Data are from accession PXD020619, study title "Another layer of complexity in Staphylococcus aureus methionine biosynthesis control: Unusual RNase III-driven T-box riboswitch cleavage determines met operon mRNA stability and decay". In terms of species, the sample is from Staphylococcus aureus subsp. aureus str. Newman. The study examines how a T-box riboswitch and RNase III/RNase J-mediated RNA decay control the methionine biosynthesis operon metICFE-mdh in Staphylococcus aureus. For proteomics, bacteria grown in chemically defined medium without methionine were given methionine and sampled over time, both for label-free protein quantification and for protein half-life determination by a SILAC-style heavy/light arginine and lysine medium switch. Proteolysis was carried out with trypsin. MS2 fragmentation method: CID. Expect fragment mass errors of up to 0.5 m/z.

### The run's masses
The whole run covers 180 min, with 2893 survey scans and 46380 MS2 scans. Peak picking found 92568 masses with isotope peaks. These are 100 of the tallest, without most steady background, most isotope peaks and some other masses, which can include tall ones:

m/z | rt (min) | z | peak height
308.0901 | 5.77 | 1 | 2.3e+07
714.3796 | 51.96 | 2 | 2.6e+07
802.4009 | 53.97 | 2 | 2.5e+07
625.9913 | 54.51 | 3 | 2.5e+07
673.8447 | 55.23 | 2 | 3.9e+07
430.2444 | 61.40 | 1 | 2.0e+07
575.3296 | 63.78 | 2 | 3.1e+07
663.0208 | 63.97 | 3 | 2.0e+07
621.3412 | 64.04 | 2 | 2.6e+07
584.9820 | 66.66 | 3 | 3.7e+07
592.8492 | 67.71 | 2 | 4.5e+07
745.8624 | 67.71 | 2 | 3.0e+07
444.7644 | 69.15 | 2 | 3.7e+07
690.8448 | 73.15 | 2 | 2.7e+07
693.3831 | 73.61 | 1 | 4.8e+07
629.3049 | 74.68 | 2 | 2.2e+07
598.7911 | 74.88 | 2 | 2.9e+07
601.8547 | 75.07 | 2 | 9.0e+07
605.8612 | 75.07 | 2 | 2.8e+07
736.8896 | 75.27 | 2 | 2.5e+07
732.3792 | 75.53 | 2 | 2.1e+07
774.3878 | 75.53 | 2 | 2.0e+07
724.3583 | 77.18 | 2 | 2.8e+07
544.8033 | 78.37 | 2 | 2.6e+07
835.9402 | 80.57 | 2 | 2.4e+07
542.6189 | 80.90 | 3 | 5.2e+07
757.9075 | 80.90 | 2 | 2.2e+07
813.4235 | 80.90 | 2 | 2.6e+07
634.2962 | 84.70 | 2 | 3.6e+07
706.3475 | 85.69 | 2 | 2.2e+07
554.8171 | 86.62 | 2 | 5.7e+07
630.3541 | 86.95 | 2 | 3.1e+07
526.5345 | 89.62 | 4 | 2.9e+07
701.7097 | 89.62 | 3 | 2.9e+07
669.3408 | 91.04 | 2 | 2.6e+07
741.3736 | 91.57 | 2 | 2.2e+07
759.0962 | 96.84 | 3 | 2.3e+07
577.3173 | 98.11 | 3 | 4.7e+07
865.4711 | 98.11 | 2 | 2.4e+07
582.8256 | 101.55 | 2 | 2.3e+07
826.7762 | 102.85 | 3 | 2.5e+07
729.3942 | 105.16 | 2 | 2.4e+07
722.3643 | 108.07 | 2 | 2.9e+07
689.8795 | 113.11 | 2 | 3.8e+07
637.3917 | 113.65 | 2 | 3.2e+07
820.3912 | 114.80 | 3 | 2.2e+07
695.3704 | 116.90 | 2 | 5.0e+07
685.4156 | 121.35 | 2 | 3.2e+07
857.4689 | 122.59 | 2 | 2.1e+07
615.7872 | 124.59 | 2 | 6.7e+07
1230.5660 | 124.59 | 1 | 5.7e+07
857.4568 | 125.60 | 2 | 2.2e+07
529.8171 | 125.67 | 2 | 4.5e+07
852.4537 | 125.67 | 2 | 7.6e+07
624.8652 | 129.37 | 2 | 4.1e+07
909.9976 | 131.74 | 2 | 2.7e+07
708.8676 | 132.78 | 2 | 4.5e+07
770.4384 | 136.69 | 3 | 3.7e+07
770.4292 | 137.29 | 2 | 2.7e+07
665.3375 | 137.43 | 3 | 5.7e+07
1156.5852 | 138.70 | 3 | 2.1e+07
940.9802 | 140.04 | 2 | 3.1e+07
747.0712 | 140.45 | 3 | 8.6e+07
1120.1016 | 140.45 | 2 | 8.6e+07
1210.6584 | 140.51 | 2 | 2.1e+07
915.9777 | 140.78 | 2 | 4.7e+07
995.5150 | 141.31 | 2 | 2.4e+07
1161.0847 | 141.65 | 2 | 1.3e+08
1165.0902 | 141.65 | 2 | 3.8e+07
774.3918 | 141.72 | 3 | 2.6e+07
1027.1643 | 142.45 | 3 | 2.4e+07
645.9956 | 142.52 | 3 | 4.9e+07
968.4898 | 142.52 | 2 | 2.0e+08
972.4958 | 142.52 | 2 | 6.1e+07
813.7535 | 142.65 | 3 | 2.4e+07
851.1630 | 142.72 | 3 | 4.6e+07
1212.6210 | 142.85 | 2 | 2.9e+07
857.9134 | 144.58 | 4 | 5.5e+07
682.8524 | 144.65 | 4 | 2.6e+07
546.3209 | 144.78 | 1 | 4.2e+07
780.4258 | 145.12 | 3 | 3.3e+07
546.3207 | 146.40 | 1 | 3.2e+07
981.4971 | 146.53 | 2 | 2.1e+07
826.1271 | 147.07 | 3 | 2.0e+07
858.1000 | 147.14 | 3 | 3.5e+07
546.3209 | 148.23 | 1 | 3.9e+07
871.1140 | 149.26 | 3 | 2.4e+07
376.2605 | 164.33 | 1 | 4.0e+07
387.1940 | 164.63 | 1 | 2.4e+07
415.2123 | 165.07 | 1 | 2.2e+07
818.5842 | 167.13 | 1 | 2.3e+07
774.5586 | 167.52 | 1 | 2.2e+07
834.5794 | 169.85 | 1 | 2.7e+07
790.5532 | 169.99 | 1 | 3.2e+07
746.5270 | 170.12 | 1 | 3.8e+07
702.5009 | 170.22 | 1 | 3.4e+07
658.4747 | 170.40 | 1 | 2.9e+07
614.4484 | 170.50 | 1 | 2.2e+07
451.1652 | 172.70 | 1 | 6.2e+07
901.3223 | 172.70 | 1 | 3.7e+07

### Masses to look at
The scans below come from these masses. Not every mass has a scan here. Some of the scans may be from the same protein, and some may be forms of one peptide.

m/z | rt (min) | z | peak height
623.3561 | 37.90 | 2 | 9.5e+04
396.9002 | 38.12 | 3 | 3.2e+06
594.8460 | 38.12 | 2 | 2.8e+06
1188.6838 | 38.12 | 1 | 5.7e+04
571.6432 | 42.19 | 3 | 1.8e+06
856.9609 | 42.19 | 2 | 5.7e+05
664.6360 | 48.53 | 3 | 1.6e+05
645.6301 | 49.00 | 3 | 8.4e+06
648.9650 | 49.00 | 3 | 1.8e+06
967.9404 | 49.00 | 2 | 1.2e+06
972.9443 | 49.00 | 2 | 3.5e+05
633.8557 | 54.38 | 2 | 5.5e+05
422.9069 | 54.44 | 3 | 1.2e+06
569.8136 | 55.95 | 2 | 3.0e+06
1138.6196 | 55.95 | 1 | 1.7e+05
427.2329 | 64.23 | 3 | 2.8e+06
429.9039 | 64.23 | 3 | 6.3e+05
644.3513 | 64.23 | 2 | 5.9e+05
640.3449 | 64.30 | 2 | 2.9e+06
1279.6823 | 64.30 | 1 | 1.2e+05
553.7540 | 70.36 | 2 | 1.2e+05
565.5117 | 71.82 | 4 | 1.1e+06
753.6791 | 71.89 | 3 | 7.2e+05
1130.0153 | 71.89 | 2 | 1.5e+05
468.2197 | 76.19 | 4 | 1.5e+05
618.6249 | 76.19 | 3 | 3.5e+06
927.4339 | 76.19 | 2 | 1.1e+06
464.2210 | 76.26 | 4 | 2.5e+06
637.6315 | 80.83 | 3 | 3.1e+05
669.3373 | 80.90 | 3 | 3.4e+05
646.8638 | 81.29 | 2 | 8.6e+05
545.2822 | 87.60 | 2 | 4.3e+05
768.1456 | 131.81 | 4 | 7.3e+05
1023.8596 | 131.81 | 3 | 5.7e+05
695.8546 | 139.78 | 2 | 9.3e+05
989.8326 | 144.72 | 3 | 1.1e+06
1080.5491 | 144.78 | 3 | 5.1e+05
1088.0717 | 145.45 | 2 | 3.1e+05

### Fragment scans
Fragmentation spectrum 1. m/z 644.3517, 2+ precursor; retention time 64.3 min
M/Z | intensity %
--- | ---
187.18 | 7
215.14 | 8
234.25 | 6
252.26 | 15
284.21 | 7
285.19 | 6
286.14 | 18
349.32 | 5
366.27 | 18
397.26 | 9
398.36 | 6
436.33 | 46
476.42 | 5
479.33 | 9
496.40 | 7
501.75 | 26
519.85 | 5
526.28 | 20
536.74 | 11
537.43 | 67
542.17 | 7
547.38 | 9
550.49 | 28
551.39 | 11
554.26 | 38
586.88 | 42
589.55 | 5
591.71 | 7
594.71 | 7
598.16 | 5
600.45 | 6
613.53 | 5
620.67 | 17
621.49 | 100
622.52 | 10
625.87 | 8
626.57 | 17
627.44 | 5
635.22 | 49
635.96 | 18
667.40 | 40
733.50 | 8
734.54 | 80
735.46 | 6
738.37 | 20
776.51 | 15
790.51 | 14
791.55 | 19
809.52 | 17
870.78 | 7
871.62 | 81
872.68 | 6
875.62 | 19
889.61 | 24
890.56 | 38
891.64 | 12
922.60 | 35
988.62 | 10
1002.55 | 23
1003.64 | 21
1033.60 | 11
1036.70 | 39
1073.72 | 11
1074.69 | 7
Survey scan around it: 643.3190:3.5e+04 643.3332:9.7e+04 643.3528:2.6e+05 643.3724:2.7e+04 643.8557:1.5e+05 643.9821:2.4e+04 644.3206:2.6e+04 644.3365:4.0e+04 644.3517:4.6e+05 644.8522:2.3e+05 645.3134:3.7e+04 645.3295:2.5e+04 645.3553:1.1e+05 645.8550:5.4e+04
Putative peptide: DVAMHIAAINPK(+8) [0.99]
Protein: Elongation factor Ts (tsf, P64054)
Ion assignments:
  621.49 y6
  871.62 y8
  734.54 y7
  537.43 y10(2+)
  635.22 parent-H2O(2+)
  436.33 y8(2+)
  586.88 y11(2+)
  667.40 b6
  1036.70 b10
  554.26 b5
  922.60 b9
  550.49 y5
  1002.55 y9
  738.37 b7
  526.28 a5
  791.55 b8-H2O
  286.14 b3
  366.27 y3
  809.52 b8
  252.26 y2
  1073.72 y10
  551.39 y5+i
  622.52 y6+i
  479.33 y4
  215.14 b2
  1074.69 y10+i
  187.18 a2
  872.68 y8+i
  735.46 y7+i
  234.25 y2-H2O
  349.32 y3-NH3

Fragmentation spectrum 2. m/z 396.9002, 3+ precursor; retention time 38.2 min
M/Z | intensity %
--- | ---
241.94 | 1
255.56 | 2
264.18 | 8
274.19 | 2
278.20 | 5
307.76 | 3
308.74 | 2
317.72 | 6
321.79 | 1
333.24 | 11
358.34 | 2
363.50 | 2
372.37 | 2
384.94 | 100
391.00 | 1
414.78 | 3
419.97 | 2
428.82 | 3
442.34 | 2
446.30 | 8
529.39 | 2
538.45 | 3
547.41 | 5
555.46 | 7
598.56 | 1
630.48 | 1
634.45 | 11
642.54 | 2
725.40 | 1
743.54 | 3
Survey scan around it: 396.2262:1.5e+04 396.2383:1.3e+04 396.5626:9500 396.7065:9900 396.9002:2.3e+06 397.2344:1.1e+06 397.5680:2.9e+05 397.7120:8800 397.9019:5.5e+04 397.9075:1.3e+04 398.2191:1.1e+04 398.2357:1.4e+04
Putative peptide: IKEAISTIGEK [0.99]
Protein: Elongation factor Ts (tsf, P64054)
Ion assignments:
  333.24 y3
  634.45 y6
  446.30 y4
  555.46 b5
  317.72 y6(2+)
  547.41 y5
  278.20 b5(2+)
  743.54 b7
  428.82 b8(2+)
  372.37 b7(2+)
  442.34 b4
  642.54 b6

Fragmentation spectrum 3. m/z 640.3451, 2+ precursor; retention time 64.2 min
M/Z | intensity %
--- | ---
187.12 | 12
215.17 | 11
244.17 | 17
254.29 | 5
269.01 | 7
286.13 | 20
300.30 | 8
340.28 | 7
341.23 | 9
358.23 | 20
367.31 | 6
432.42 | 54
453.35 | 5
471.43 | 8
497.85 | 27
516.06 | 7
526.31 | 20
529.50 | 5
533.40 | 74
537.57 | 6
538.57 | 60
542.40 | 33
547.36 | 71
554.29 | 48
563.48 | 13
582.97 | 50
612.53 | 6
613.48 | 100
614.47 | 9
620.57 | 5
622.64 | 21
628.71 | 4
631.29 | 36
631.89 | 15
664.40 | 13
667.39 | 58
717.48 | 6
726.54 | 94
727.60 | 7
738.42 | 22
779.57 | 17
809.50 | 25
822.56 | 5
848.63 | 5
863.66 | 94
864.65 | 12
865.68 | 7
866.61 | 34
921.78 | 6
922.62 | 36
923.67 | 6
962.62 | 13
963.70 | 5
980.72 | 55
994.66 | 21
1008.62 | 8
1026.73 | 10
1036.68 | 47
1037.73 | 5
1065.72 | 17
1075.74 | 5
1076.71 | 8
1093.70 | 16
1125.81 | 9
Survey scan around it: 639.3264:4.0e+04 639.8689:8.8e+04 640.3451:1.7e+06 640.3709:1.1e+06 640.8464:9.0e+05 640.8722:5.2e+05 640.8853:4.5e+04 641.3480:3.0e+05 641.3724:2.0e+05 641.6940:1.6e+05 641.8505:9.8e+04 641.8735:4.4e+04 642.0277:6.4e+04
Against scan 1, this peptide measures about 8.01 Da lighter. Shared peaks include that scan's b2, b3, b5, b6, b7, b8, b9 and b10. Moved by the same mass: scan 1's y2 to 244.17, y3 to 358.23, y4 to 471.43, y5 to 542.40, y6 to 613.48.
Putative peptide: DVAMHIAAINPK [0.99]
Protein: Elongation factor Ts (tsf, P64054)
Ion assignments:
  613.48 y6
  726.54 y7
  863.66 y8
  533.40 y10(2+)
  667.39 b6
  432.42 y8(2+)
  582.97 y11(2+)
  554.29 b5
  1036.68 b10
  922.62 b9
  631.29 parent-H2O(2+)
  542.40 y5
  497.85 y9(2+)
  809.50 b8
  738.42 b7
  994.66 y9
  526.31 a5
  286.13 b3
  358.23 y3
  1065.72 y10
  244.17 y2
  187.12 a2
  864.65 y8+i
  215.17 b2
  614.47 y6+i
  341.23 y3-NH3
  471.43 y4
  1008.62 a10
  727.60 y7+i
  340.28 y3-H2O
  923.67 b9+i
  453.35 y4-H2O
  1037.73 b10+i

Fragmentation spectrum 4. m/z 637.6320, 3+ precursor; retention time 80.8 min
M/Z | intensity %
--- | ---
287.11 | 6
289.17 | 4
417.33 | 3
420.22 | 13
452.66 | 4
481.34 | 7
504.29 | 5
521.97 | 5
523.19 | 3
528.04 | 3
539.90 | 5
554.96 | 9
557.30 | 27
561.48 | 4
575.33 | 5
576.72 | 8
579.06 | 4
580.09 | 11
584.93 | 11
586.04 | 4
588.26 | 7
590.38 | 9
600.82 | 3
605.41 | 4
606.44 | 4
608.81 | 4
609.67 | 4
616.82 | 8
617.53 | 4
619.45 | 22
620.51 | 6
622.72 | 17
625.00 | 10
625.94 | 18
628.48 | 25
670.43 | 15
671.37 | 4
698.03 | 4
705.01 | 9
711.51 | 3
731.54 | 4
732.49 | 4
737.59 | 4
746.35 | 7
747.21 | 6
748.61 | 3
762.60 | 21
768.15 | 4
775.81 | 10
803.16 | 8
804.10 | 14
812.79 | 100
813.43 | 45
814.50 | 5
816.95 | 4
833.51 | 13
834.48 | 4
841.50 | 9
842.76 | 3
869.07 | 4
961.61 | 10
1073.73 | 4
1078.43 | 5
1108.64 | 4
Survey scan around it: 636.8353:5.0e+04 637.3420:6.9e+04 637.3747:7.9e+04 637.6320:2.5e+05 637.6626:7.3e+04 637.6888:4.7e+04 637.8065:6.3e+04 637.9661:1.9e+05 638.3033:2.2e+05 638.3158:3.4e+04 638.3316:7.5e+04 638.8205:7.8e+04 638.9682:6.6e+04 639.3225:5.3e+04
Putative peptide: (cam)-TKTDNDAFGAYLHMGGR [0.55] / TK(cam)TDNDAFGAYLHMGGR [0.20]
Protein: Elongation factor Ts (tsf, P64054), if the peptide is right
Ion assignments (best match):
  812.79 y15(2+)
  557.30 y5
  762.60 y14(2+)
  670.43 y6
  804.10 y15-H2O(2+)
  833.51 y7
  420.22 y4
  961.61 y9
  554.96 y10(2+)
  705.01 y13(2+)
  590.38 y11(2+)
  481.34 y9(2+)
  746.35 b13(2+)
  287.11 b2
  1078.43 b10
  504.29 b9(2+)
  539.90 b10(2+)
  1108.64 y10
  834.48 y7+i
  289.17 y3
  671.37 y6+i

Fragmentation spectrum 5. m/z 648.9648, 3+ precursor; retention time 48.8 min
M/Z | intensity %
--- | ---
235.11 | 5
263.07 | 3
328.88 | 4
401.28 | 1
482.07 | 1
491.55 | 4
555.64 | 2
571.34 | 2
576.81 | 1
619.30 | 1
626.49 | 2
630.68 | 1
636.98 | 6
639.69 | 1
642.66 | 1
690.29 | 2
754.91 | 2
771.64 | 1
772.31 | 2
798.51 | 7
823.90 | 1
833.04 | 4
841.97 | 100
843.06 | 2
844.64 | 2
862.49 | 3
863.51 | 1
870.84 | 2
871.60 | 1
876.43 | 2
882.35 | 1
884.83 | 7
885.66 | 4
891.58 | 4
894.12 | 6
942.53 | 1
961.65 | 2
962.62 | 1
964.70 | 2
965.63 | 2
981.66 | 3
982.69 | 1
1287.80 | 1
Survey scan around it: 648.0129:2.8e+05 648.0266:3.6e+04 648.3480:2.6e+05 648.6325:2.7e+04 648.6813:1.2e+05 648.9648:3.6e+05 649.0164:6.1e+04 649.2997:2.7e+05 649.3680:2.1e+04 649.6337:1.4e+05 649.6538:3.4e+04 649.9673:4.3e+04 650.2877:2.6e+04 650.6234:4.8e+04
Putative peptide: YVSSEQVSEEEINHER(+10) [0.90]
Protein: Elongation factor Ts (tsf, P64054)
Ion assignments:
  841.97 y14(2+)
  798.51 y13(2+)
  235.11 a2
  891.58 y15(2+)
  833.04 y14-H2O(2+)
  263.07 b2
  862.49 b8-H2O
  626.49 y10(2+)
  754.91 y12(2+)
  690.29 y11(2+)
  863.51 b8-H2O+i

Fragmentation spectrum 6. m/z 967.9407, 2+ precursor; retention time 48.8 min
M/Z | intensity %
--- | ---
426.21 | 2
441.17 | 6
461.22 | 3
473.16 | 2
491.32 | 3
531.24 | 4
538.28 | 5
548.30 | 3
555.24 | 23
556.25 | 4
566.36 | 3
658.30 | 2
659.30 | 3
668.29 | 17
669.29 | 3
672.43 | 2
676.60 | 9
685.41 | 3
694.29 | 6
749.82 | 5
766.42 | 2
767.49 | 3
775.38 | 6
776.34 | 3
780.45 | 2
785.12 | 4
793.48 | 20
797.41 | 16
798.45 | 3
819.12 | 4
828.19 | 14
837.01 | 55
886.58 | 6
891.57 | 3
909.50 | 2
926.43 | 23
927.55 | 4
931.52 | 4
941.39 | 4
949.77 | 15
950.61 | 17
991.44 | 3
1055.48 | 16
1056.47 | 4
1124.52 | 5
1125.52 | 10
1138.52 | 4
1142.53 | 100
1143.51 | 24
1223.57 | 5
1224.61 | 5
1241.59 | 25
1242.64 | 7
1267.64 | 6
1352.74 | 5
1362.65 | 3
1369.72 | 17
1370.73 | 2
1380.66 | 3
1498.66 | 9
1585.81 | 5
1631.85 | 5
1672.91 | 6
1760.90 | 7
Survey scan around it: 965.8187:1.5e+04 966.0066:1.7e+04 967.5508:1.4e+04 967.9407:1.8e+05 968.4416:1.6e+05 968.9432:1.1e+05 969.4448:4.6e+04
Against scan 5, the neutral mass is about 10.01 Da lighter. Moved by the same mass, divided by the ion's charge: scan 5's y11(2+) to 685.41, y12(2+) to 749.82, y14(2+) to 837.01, y15(2+) to 886.58.
Putative peptide: YVSSEQVSEEEINHER [0.99]
Protein: Elongation factor Ts (tsf, P64054)
Ion assignments:
  1142.53 y9
  837.01 y14(2+)
  1241.59 y10
  1143.51 y9+i
  926.43 y7
  555.24 y4
  793.48 b7 or y13(2+)
  1369.72 y11
  668.29 y5
  797.41 y6
  1055.48 y8
  1125.52 y9-NH3
  676.60 y11-H2O(2+)
  1498.66 y12
  1242.64 y10+i
  1760.90 b15
  775.38 b7-H2O
  694.29 b6
  1267.64 b11
  886.58 y15(2+)
  441.17 y3
  1585.81 y13
  1124.52 y9-H2O
  749.82 y12(2+)
  1223.57 y10-H2O
  1631.85 b14
  1056.47 y8+i
  1138.52 b10
  556.25 y4+i
  927.55 y7+i
  685.41 y11(2+)
  1380.66 b12
  669.29 y5+i
  1362.65 b12-H2O
  991.44 b9-H2O
  566.36 b5
  798.45 y6+i
  548.30 b5-H2O
  1370.73 y11+i
  909.50 y7-NH3
  780.45 y6-NH3

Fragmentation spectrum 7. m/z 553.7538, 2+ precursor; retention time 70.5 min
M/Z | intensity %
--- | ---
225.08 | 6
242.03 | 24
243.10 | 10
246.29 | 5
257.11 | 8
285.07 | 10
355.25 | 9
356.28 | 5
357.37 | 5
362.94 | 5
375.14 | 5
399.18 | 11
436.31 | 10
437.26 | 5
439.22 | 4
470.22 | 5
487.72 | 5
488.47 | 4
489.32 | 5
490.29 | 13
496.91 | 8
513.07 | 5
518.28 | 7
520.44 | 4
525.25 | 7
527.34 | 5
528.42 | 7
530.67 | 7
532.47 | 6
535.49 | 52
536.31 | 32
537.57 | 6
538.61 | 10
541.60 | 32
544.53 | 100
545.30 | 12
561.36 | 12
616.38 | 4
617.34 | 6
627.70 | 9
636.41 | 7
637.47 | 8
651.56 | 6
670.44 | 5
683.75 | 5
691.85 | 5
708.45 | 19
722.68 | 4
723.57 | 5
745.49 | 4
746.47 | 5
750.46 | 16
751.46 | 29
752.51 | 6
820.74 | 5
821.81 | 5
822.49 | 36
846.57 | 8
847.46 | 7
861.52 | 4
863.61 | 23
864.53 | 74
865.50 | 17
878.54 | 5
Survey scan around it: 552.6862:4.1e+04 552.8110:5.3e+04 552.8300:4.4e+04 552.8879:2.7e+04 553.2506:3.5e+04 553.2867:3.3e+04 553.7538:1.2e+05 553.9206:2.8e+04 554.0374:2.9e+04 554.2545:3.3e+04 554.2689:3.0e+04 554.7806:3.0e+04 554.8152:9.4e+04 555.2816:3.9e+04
Putative peptide: (+26)-EENFADEVK [0.80]
Protein: Elongation factor Ts (tsf, P64054), if the peptide is right
Ion assignments:
  544.53 parent-H2O(2+)
  822.49 y7
  708.45 y6
  490.29 y4
  561.36 y5
  399.18 b3
  285.07 b2
  257.11 a2
  518.28 a4
  617.34 b5
  246.29 y2
  861.52 b7

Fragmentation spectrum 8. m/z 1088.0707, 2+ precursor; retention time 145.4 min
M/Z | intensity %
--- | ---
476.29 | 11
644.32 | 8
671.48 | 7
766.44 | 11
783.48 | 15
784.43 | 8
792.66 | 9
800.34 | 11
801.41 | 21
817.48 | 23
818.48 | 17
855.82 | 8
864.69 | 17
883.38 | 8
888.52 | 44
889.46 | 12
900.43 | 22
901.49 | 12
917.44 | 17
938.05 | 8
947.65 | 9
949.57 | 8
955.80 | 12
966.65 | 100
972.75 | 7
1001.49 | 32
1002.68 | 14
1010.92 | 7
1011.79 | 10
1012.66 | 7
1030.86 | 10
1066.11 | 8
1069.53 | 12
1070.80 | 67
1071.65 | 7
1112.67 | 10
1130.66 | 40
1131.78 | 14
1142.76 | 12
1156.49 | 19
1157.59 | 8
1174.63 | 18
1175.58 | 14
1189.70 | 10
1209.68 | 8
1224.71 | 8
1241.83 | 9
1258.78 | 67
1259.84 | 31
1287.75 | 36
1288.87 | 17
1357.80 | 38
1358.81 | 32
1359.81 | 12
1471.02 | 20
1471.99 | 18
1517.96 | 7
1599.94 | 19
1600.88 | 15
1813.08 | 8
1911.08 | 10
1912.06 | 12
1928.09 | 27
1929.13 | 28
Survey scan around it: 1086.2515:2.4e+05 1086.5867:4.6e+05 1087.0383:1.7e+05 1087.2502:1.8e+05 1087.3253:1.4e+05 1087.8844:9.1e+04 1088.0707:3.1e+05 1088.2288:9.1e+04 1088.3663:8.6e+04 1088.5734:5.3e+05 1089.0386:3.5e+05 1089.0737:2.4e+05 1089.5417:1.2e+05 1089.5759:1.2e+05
Putative peptide: NEGFQELVKEIANQVLDTK [0.99]
Protein: Elongation factor Ts (tsf, P64054)
Ion assignments:
  966.65 y17(2+)
  1258.78 y11
  888.52 y8
  1130.66 y10
  1357.80 y12
  1287.75 b11
  1001.49 y9
  1259.84 y11+i
  1929.13 b17+i
  1928.09 b17
  817.48 y7
  900.43 b8-NH3
  801.41 b7-NH3
  1471.02 y13
  1599.94 y14
  1174.63 b10
  1471.99 y13+i
  917.44 b8
  1288.87 b11+i
  864.69 y15(2+)
  1600.88 b14
  1175.58 b10+i
  1131.78 y10+i
  1002.68 y9+i
  1912.06 b17-NH3+i
  901.49 b8-NH3+i
  476.29 y4
  1112.67 y10-H2O
  1911.08 b17-NH3
  938.05 y16(2+)
  1813.08 b16

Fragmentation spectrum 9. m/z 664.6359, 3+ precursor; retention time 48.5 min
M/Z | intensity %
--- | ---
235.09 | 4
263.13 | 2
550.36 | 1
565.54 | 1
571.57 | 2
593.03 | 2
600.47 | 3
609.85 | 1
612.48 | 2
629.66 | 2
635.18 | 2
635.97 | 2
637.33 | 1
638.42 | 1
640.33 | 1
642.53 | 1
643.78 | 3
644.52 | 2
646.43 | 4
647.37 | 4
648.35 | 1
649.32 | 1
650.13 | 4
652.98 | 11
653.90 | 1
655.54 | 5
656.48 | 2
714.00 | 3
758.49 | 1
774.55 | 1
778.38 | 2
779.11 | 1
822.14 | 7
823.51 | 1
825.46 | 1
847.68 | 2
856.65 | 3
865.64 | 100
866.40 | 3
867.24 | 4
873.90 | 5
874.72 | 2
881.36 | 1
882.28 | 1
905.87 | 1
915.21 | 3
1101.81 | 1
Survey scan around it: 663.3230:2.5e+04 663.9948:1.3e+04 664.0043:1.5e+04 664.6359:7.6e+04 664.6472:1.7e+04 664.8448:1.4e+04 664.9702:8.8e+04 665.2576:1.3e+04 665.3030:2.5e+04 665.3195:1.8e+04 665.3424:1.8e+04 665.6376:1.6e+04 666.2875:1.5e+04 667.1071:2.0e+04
Putative peptide: no reliable match

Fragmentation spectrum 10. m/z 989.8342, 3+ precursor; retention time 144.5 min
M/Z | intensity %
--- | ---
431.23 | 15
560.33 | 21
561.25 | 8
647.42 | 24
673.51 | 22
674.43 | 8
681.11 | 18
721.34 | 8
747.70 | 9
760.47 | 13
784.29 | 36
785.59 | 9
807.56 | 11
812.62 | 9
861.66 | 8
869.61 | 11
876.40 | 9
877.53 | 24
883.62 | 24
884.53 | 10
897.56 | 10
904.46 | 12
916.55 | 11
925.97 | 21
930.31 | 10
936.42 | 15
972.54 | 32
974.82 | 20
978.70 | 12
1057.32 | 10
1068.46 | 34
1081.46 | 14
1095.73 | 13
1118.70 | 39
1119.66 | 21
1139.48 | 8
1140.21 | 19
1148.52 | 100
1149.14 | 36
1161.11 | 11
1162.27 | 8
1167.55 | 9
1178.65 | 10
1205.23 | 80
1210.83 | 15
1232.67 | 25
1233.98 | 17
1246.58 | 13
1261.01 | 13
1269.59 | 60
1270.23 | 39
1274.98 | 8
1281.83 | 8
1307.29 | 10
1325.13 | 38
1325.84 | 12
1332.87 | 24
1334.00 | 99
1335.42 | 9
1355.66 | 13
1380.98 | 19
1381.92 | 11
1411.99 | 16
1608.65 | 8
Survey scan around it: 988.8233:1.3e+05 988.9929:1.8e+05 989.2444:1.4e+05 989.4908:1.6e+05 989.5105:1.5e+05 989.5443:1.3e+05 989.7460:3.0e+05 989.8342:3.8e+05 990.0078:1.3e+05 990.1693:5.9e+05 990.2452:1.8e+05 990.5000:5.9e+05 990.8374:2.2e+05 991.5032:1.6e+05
Putative peptide: (+26)-YLQEIC(cam)AVDQDFVKNPDVTVEAFLK [0.40]
Protein: Elongation factor Ts (tsf, P64054), if the peptide is right
Ion assignments:
  1148.52 y20(2+)
  1269.59 y22(2+)
  1118.70 y10
  1068.46 y19(2+)
  1232.67 y11
  673.51 b5
  560.33 b4
  1119.66 y10+i
  1380.98 y24-H2O(2+)
  681.11 y12(2+)
  431.23 b3
  1081.46 b18(2+)
  1246.58 b10
  904.46 b7
  916.55 b15-H2O(2+) or y16-H2O(2+)
  807.56 y7
  561.25 b4+i
  674.43 b5+i
  861.66 y15(2+)
  721.34 y13-H2O(2+)

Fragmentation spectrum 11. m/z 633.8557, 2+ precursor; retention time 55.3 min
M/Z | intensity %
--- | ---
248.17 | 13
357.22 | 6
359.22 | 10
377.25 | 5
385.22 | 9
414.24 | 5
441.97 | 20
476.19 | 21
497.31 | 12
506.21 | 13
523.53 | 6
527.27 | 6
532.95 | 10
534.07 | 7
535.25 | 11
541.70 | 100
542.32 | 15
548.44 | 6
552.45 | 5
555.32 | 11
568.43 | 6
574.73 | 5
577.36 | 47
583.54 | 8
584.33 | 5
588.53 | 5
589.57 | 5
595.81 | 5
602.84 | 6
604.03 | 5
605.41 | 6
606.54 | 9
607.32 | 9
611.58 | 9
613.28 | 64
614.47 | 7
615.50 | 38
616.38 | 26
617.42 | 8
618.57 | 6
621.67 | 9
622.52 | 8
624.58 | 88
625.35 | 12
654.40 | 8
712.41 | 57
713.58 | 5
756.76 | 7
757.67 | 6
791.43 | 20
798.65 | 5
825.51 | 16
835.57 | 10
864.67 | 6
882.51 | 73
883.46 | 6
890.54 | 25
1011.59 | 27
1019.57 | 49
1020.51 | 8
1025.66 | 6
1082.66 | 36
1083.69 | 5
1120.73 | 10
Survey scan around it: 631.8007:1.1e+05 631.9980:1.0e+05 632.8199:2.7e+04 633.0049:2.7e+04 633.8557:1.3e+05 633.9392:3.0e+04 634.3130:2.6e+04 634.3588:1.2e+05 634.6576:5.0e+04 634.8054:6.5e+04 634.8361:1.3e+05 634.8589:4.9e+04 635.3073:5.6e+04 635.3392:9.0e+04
Putative peptide: IAAEGLVHVETK [0.99]
Protein: Elongation factor Ts (tsf, P64054)
Ion assignments:
  541.70 y10(2+)
  624.58 parent-H2O(2+)
  882.51 y8
  613.28 y5
  712.41 y6
  1019.57 b10
  577.36 y11(2+)
  1082.66 y10
  1011.59 y9
  890.54 b9
  476.19 y4
  791.43 b8
  441.97 y8(2+)
  825.51 y7
  248.17 y2
  506.21 y9(2+)
  497.31 y9-H2O(2+)
  555.32 b6
  359.22 y3-H2O
  1120.73 b11
  532.95 y10-H2O(2+)
  385.22 b4
  1020.51 b10+i
  654.40 b7
  614.47 y5+i
  357.22 a4
  883.46 y8+i
  1083.69 y10+i
  377.25 y3
  414.24 a5
  713.58 y6+i

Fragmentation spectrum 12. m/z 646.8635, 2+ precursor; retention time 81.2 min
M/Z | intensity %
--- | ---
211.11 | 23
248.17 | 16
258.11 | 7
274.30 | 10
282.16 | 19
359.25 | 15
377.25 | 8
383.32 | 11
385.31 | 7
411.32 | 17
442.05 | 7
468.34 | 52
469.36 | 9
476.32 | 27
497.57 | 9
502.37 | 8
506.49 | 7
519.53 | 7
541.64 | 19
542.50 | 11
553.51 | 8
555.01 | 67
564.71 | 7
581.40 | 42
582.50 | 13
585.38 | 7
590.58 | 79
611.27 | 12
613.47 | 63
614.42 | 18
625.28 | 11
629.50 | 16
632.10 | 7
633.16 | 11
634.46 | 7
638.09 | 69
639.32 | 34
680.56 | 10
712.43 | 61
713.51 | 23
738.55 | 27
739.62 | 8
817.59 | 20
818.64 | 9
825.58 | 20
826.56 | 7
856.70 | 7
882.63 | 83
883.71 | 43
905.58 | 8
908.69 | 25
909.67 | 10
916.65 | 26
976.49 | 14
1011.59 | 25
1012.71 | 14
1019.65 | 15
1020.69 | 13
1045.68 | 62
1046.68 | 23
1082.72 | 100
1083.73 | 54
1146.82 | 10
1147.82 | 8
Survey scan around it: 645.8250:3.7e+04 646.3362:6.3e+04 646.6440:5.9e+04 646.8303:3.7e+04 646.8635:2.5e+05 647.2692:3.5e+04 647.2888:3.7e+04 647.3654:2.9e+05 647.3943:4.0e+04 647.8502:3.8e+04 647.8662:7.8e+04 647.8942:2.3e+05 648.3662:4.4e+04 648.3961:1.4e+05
Relative to scan 11, the neutral mass is about 26.02 Da heavier. The peaks in common include that scan's y5, y6, y7, y8, y8(2+), y9, y9(2+) and y10. Moved by the same mass: that scan's b4 to 411.32, b6 to 581.40, b7 to 680.56, b8 to 817.59, b9 to 916.65.
Putative peptide: (+26)-IAAEGLVHVETK [0.75]
Protein: Elongation factor Ts (tsf, P64054), if the peptide is right
Ion assignments:
  1082.72 y10
  882.63 y8
  638.09 parent-H2O(2+)
  613.47 y5
  1045.68 b10
  712.43 y6
  1083.73 y10+i
  468.34 b5
  883.71 y8+i
  581.40 b6
  476.32 y4
  916.65 b9
  1011.59 y9
  1046.68 b10+i
  211.11 b2
  713.51 y6+i
  825.58 y7
  817.59 b8
  282.16 b3
  614.42 y5+i
  411.32 b4
  248.17 y2
  359.25 y3-H2O
  1012.71 y9+i
  582.50 b6+i
  383.32 a4
  1146.82 b11
  680.56 b7
  818.64 b8+i
  469.36 b5+i
  377.25 y3
  1147.82 b11+i
  826.56 y7+i
  506.49 y9(2+)
  442.05 y8(2+)

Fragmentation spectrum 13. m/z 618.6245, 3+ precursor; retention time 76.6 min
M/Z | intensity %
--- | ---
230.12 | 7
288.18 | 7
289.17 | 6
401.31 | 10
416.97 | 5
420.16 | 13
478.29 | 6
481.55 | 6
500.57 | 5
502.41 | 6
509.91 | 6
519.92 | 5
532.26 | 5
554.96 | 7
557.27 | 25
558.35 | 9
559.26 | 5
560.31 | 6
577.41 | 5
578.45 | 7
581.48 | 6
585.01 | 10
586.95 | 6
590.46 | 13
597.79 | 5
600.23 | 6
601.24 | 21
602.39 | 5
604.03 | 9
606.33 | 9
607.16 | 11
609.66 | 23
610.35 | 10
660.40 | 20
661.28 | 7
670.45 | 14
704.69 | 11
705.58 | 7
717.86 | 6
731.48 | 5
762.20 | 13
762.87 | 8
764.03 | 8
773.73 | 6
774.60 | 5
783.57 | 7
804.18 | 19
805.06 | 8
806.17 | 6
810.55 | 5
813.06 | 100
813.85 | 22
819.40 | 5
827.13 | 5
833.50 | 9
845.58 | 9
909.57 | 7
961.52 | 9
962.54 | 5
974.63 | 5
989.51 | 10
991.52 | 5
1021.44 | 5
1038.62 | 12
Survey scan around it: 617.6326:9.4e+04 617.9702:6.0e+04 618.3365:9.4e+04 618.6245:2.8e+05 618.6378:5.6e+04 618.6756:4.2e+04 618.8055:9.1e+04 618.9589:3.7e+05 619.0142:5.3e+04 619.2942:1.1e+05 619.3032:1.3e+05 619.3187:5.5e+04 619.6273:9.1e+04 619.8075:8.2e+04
Putative peptide: TKTDNDAFGAYLHMGGR [0.99]
Protein: Elongation factor Ts (tsf, P64054)
Ion assignments:
  813.06 y15(2+)
  557.27 y5
  670.45 y6
  590.46 y11(2+)
  762.20 y14(2+)
  420.16 y4
  704.69 y13(2+)
  585.01 y16(3+)
  961.52 y9
  558.35 y5+i
  833.50 y7
  783.57 b14(2+)
  230.12 b2
  560.31 b5
  717.86 b13(2+)
  1021.44 b10
  962.54 y9+i

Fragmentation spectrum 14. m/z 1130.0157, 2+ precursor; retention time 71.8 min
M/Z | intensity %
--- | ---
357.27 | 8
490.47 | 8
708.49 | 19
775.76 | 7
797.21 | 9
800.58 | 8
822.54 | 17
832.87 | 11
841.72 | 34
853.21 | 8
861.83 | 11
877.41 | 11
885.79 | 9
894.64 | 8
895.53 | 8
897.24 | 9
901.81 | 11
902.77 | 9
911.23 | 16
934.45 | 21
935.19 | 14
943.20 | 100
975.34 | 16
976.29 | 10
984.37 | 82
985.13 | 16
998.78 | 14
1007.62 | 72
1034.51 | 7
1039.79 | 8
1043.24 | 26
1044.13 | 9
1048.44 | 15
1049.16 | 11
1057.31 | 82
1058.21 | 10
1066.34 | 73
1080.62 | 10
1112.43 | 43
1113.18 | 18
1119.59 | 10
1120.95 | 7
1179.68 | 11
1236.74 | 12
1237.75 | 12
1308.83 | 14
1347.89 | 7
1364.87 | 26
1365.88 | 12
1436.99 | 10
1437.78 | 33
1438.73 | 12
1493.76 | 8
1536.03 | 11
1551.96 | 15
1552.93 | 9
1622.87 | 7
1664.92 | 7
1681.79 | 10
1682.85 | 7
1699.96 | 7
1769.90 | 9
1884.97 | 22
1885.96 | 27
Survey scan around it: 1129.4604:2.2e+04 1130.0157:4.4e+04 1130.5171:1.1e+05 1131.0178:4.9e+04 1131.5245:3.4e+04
Putative peptide: YEVGEGMEKREENFADEVK [0.99]
Protein: Elongation factor Ts (tsf, P64054)
Ion assignments:
  943.20 b16(2+)
  984.37 y17(2+)
  1057.31 b18(2+)
  1007.62 b17(2+)
  841.72 y14(2+)
  1437.78 b12
  1885.96 b16+i
  1364.87 y11
  1884.97 b16
  708.49 y6
  822.54 y7
  1551.96 b13
  1308.83 b11
  1236.74 y10
  1365.88 y11+i
  1237.75 y10+i
  1438.73 b12+i
  877.41 b8-H2O
  1179.68 b10
  1681.79 y14 or b14-NH3
  1080.62 y9
  897.24 y15-H2O(2+)
  1769.90 b15
  1552.93 b13+i
  1493.76 y12
  1039.79 y18-H2O(2+)
  357.27 y3-H2O
  490.47 y4
  895.53 b8
  1347.89 y11-NH3
  1120.95 parent-H2O(2+)
  1664.92 y14-NH3

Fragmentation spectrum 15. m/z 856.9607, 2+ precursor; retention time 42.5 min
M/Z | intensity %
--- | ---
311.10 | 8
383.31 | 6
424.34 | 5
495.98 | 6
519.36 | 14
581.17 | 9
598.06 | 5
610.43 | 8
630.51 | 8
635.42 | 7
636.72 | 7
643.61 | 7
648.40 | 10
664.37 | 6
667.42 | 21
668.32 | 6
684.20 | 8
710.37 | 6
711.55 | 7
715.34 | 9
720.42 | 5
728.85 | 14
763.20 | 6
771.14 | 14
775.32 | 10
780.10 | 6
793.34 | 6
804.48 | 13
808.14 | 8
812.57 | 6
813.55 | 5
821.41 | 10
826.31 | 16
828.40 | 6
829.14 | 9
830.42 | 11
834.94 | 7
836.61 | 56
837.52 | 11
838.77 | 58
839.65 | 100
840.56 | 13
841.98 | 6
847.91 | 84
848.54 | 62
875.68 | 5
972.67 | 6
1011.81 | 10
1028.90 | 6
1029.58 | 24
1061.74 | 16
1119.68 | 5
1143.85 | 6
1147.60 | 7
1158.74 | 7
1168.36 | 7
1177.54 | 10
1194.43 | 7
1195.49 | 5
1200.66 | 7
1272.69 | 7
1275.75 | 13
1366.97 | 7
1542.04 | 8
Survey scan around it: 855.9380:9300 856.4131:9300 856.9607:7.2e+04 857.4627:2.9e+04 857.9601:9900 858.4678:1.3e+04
Putative peptide: QQALNEGK(+8)PENIVEK(+8) [0.99]
Protein: Elongation factor Ts (tsf, P64054)
Ion assignments:
  847.91 parent-H2O(2+)
  836.61 y7
  1029.58 y9
  667.42 b6-NH3
  728.85 y13(2+)
  837.52 y7+i
  715.34 b13(2+)
  684.20 b6
  610.43 y5
  311.10 b3-NH3
  1158.74 y10
  1272.69 y11
  1200.66 b11-NH3
  972.67 y8
  383.31 y3
  668.32 b6-NH3+i
  424.34 b4-NH3

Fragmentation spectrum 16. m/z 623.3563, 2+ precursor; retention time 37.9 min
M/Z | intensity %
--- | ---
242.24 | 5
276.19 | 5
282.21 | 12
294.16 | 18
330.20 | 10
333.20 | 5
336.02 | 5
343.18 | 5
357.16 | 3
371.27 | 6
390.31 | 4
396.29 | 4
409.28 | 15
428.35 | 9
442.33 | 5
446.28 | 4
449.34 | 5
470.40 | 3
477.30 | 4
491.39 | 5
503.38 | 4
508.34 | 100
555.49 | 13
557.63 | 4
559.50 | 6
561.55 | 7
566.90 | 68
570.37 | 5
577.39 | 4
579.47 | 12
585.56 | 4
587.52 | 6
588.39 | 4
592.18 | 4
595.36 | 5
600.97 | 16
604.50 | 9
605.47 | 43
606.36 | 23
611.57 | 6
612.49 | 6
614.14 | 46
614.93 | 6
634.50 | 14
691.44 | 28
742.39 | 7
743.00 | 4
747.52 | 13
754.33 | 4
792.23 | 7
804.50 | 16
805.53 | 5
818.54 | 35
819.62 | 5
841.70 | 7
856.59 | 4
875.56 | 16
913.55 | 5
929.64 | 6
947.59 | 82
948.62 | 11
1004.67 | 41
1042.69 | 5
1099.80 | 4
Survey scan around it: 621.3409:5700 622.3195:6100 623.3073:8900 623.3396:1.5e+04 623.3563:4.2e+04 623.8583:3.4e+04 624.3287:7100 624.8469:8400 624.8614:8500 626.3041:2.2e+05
Against scan 2, the neutral mass is about 57.02 Da heavier. Recurring here: scan 2's b4 and b5. Shifted by that mass: scan 2's y3 to 390.31, y4 to 503.38, y5 to 604.50, y6 to 691.44.
Putative peptide: IKEAISTIGE(cam)K [0.55] / IKEAISTIGEK(cam) [0.20]
Protein: Elongation factor Ts (tsf, P64054), if the peptide is right
Ion assignments (best match):
  566.90 y10(2+)
  614.14 parent-H2O(2+)
  1004.67 y9
  691.44 y6
  875.56 y8
  804.50 y7
  555.49 b5
  604.50 y5
  371.27 b3
  242.24 b2
  333.20 y2
  913.55 b9
  442.33 b4
  805.53 y7+i
  390.31 y3
  503.38 y4
  856.59 b8
  1099.80 b10

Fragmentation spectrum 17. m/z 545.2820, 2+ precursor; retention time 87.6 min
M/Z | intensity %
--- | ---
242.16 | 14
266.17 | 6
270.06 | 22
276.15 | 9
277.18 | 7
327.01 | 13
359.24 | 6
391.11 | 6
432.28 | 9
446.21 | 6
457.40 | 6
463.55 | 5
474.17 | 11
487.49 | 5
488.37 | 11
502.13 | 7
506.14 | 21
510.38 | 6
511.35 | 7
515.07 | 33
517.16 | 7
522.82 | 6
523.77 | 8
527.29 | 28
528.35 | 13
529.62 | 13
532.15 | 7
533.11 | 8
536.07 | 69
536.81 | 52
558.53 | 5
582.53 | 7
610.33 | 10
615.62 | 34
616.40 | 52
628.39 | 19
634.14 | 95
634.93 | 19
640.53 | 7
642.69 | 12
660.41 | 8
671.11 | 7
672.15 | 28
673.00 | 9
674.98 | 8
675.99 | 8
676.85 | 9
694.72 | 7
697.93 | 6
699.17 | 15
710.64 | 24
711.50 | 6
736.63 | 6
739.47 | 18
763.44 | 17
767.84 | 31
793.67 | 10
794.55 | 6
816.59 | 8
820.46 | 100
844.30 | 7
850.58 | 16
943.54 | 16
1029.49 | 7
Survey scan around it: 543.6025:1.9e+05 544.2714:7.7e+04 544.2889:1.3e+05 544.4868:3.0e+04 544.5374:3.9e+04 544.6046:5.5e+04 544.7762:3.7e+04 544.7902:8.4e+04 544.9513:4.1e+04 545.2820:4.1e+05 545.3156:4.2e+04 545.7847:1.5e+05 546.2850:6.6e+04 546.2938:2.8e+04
Putative peptide: (+26)-NEGFQELVK [0.85]
Protein: Elongation factor Ts (tsf, P64054)
Ion assignments:
  820.46 y7
  536.07 parent-H2O(2+)
  616.40 y5
  270.06 b2
  763.44 y6
  943.54 b8
  242.16 a2
  327.01 b3
  488.37 y4
  474.17 b4
  844.30 b7
  446.21 a4
  359.24 y3

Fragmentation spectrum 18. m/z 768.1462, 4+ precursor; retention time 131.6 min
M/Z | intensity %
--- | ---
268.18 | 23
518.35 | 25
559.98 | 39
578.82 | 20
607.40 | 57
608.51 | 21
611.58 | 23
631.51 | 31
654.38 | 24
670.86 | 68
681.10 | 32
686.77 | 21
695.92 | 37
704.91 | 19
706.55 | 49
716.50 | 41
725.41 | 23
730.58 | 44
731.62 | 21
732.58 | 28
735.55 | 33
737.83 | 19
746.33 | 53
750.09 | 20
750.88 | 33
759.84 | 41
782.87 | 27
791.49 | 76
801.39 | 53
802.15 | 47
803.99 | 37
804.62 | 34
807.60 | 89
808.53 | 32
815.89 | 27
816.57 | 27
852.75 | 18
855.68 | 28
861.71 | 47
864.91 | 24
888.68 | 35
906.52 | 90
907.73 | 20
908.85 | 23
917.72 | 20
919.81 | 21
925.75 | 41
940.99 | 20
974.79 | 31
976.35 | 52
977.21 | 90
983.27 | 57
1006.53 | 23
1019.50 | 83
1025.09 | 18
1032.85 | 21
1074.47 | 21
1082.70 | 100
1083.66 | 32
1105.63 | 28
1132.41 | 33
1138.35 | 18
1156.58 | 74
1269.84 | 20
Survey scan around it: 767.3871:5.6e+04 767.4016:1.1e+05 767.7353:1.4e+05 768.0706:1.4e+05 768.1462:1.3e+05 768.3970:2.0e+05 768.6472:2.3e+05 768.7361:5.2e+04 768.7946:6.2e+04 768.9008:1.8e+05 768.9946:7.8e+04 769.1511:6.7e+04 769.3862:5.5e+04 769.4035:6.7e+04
Putative peptide: KYLQEIC(cam)AVDQDFVKNPDVTVEAFLK [0.99]
Protein: Elongation factor Ts (tsf, P64054)
Ion assignments:
  1082.70 b18(2+)
  906.52 y8
  807.60 y7
  607.40 y5
  983.27 y17(2+)
  706.55 y6
  861.71 y15(2+)
  730.58 y13(2+)
  925.75 y16(2+)
  559.98 y10(2+)
  803.99 y14(2+)
  1132.41 b19(2+)
  681.10 y12(2+)
  808.53 y7+i
  855.68 b14(2+)
  1105.63 b9
  732.58 b12(2+)
  864.91 b22(3+)
  1006.53 b8
  1032.85 y18(2+)
  608.51 y5+i
  919.81 b15(2+)
  1025.09 b17(2+)
  852.75 y15-H2O(2+)

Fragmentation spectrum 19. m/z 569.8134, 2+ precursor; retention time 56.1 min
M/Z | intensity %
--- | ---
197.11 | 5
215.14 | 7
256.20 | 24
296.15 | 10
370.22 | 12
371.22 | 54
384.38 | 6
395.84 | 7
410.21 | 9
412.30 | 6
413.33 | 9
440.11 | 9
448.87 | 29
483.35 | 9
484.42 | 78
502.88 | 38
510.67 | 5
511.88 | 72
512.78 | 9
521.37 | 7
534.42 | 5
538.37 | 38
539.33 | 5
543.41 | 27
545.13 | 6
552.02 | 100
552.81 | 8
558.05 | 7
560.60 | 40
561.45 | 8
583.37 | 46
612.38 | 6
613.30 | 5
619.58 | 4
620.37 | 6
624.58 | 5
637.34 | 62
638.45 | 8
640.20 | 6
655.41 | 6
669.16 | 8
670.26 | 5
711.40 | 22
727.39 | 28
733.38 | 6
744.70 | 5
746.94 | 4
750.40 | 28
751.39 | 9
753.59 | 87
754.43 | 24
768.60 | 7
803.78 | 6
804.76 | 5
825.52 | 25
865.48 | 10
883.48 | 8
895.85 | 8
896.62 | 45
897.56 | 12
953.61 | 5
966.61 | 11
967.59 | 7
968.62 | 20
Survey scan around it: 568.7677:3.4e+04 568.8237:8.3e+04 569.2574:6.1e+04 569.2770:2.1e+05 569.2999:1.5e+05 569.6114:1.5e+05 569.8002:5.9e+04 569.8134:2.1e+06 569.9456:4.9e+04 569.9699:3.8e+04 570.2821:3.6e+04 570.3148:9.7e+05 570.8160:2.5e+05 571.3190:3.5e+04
Putative peptide: EIANQVLDTK(+8) [0.99]
Protein: Elongation factor Ts (tsf, P64054)
Ion assignments:
  484.42 y4
  637.34 b6-H2O
  371.22 y3
  583.37 y5
  896.62 y8
  560.60 parent-H2O(2+)
  538.37 b5-H2O
  448.87 y8(2+)
  750.40 b7-H2O
  825.52 y7
  256.20 y2
  711.40 y6
  897.56 y8+i
  966.61 b9-H2O
  865.48 b8-H2O
  296.15 b3-H2O
  410.21 b4-H2O
  413.33 y7(2+)
  883.48 b8
  638.45 b6-H2O+i
  768.60 b7
  215.14 a2
  655.41 b6

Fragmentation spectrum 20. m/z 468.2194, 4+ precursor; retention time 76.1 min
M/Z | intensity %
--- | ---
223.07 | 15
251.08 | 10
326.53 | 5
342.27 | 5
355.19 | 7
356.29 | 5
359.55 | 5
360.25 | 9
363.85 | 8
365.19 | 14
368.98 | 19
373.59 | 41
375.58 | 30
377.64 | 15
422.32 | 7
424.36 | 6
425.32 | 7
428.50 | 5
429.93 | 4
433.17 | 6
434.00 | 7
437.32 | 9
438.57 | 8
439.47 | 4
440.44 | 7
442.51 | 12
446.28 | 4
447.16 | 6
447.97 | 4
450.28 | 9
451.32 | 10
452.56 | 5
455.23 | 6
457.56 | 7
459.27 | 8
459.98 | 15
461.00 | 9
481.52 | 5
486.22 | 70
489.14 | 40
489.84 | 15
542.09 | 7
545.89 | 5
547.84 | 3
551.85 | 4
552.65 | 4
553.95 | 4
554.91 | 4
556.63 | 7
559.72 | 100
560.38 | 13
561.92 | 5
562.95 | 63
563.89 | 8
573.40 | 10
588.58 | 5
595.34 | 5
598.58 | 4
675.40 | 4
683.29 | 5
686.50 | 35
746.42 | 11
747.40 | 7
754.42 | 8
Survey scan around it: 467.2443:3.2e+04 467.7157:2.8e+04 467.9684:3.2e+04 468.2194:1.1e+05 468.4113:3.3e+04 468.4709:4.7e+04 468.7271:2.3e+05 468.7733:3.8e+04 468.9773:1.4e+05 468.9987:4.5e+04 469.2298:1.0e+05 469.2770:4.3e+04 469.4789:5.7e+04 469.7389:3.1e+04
Against scan 13, the neutral mass is about 16.00 Da heavier. The peaks in common include that scan's b5. Shifted by that mass, divided by the ion's charge: scan 13's y5 to 573.40, y6 to 686.50, y11(2+) to 598.58.
Putative peptide: TKTDNDAFGAYLHM(ox)GGR [0.99]
Protein: Elongation factor Ts (tsf, P64054)
Ion assignments:
  562.95 y10(2+)
  373.59 b7(2+)
  489.14 y9(2+)
  686.50 y6
  375.58 y10(3+)
  560.38 b5
  746.42 b7
  573.40 y5
  446.28 b4
  598.58 y11(2+)
  675.40 b6

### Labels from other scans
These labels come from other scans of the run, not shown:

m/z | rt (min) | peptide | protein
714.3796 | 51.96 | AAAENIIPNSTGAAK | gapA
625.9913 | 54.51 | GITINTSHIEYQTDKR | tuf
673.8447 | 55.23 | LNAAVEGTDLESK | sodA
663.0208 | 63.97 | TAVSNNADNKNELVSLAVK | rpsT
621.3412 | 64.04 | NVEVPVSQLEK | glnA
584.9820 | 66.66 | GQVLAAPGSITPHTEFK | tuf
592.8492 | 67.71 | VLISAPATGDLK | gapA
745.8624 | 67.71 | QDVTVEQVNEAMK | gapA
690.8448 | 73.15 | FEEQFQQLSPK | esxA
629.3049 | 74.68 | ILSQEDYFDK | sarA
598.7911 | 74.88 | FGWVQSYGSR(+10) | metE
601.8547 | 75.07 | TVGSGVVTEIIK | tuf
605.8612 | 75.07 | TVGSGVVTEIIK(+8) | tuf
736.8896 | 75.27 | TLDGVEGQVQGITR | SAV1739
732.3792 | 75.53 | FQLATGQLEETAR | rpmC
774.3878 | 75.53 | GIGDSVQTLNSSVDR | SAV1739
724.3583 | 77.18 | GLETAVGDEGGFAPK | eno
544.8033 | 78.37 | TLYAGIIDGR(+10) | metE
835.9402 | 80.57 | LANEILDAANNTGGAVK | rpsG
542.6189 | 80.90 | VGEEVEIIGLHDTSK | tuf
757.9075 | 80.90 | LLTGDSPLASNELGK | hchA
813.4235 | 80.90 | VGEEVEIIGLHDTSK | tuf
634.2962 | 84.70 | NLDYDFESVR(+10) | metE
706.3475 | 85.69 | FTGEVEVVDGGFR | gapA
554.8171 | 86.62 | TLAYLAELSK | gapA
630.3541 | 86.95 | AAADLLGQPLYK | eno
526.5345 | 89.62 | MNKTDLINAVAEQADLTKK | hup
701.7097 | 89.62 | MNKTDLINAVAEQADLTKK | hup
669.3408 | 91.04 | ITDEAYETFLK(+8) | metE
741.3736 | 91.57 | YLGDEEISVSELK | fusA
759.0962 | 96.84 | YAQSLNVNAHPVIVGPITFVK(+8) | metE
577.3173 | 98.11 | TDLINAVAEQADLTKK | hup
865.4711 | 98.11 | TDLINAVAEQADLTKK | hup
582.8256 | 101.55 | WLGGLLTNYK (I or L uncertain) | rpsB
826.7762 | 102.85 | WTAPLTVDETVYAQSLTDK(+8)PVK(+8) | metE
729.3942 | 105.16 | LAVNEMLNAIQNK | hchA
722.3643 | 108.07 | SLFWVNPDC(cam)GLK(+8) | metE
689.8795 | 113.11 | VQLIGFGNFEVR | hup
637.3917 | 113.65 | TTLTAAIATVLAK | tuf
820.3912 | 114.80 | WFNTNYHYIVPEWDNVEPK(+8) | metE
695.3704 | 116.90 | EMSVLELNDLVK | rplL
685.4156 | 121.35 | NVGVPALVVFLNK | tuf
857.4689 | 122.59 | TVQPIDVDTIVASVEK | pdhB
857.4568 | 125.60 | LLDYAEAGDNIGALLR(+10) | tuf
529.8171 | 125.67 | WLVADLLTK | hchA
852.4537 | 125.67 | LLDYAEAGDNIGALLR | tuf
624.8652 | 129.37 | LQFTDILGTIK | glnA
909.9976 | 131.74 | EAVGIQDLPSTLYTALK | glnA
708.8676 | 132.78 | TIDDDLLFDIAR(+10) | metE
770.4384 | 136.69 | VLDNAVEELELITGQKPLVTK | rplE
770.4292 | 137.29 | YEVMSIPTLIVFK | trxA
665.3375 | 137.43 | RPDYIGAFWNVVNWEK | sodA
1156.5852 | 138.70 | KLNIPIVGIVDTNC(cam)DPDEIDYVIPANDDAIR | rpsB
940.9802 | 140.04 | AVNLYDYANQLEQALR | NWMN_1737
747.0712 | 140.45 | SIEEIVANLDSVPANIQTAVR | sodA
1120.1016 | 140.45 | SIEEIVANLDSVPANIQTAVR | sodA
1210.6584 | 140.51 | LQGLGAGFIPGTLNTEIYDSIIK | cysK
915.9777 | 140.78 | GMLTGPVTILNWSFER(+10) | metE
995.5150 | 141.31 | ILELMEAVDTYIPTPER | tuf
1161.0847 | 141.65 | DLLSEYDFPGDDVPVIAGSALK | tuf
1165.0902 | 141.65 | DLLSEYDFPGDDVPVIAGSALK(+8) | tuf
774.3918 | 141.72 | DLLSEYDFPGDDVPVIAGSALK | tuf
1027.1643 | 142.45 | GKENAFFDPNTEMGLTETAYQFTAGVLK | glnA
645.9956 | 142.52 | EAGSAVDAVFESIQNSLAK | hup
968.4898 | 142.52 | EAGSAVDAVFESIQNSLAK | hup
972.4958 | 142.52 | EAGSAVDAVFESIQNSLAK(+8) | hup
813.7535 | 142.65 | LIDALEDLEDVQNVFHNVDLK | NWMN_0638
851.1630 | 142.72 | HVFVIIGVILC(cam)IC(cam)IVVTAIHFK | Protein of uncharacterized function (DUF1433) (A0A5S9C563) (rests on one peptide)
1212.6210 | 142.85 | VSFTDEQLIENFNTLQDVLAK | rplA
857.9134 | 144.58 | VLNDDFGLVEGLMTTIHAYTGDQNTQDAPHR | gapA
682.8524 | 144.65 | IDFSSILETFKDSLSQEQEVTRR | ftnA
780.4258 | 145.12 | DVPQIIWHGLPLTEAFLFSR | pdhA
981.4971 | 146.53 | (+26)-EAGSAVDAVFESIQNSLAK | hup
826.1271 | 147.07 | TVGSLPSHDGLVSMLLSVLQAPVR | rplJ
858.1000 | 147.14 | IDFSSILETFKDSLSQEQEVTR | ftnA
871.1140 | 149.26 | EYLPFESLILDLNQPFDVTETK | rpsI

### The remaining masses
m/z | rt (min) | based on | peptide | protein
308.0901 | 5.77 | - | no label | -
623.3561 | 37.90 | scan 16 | IKEAISTIGE(cam)K (uncertain) | tsf, if the peptide is right
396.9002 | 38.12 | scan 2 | IKEAISTIGEK | tsf
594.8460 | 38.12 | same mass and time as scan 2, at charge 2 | IKEAISTIGEK | tsf
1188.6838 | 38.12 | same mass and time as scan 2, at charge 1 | IKEAISTIGEK | tsf
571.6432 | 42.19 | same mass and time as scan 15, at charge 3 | QQALNEGK(+8)PENIVEK(+8) | tsf
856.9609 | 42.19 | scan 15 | QQALNEGK(+8)PENIVEK(+8) | tsf
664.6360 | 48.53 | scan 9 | no label | -
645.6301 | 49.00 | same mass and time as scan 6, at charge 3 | YVSSEQVSEEEINHER | tsf
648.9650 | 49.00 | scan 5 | YVSSEQVSEEEINHER(+10) | tsf
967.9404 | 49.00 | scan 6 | YVSSEQVSEEEINHER | tsf
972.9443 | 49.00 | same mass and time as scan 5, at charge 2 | YVSSEQVSEEEINHER(+10) | tsf
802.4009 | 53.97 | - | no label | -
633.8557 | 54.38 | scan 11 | IAAEGLVHVETK | tsf
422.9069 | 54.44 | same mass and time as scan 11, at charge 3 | IAAEGLVHVETK | tsf
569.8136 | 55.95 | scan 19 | EIANQVLDTK(+8) | tsf
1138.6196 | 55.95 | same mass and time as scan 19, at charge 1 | EIANQVLDTK(+8) | tsf
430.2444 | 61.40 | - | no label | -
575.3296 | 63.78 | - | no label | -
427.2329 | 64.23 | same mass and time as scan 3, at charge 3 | DVAMHIAAINPK | tsf
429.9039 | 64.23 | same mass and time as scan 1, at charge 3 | DVAMHIAAINPK(+8) | tsf
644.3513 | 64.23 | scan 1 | DVAMHIAAINPK(+8) | tsf
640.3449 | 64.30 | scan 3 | DVAMHIAAINPK | tsf
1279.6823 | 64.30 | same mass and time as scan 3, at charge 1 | DVAMHIAAINPK | tsf
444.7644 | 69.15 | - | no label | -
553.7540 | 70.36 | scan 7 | (+26)-EENFADEVK (uncertain) | tsf, if the peptide is right
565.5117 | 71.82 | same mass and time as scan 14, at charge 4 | YEVGEGMEKREENFADEVK | tsf
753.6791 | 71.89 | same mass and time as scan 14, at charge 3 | YEVGEGMEKREENFADEVK | tsf
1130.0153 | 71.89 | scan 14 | YEVGEGMEKREENFADEVK | tsf
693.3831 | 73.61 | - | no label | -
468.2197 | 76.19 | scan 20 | TKTDNDAFGAYLHM(ox)GGR | tsf
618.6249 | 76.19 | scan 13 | TKTDNDAFGAYLHMGGR | tsf
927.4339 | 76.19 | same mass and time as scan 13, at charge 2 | TKTDNDAFGAYLHMGGR | tsf
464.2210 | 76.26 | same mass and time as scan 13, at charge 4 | TKTDNDAFGAYLHMGGR | tsf
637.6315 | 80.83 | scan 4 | (cam)-TKTDNDAFGAYLHMGGR (uncertain) | tsf, if the peptide is right
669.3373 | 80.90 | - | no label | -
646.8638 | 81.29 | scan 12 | (+26)-IAAEGLVHVETK (uncertain) | tsf, if the peptide is right
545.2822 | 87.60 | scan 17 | (+26)-NEGFQELVK | tsf
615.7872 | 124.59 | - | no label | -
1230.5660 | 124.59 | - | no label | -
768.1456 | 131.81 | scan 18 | KYLQEIC(cam)AVDQDFVKNPDVTVEAFLK | tsf
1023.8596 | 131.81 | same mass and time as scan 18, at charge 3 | KYLQEIC(cam)AVDQDFVKNPDVTVEAFLK | tsf
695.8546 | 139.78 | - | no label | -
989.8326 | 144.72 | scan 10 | (+26)-YLQEIC(cam)AVDQDFVKNPDVTVEAFLK (only a guess) | tsf, if the peptide is right
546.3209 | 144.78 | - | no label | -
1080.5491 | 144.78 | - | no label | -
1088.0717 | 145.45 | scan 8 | NEGFQELVKEIANQVLDTK | tsf
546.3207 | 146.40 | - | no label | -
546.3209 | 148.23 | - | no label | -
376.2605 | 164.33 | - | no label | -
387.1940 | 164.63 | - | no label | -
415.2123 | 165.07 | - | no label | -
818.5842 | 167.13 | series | likely an ethoxylated polymer, one of a series 44.026 Da apart in neutral mass | -
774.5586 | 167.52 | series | likely an ethoxylated polymer, one of a series 44.026 Da apart in neutral mass | -
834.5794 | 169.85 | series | likely an ethoxylated polymer, one of a series 44.026 Da apart in neutral mass | -
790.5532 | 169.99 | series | likely an ethoxylated polymer, one of a series 44.026 Da apart in neutral mass | -
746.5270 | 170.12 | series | likely an ethoxylated polymer, one of a series 44.026 Da apart in neutral mass | -
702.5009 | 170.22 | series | likely an ethoxylated polymer, one of a series 44.026 Da apart in neutral mass | -
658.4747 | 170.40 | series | likely an ethoxylated polymer, one of a series 44.026 Da apart in neutral mass | -
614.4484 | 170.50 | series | likely an ethoxylated polymer, one of a series 44.026 Da apart in neutral mass | -
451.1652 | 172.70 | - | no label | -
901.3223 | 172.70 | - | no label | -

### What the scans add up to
- Scans 1, 2, 3, 5, 6, 8, 11, 13, 14, 15, 17, 18, 19 and 20: 11 peptides of Elongation factor Ts (tsf, P64054). These scans cover residues 56-67, 86-104, 126-136, 146-162, 180-207, 212-226, 234-259 and 271-289 of its 293 residues. Scans 4, 7, 10, 12 and 16 may belong here too.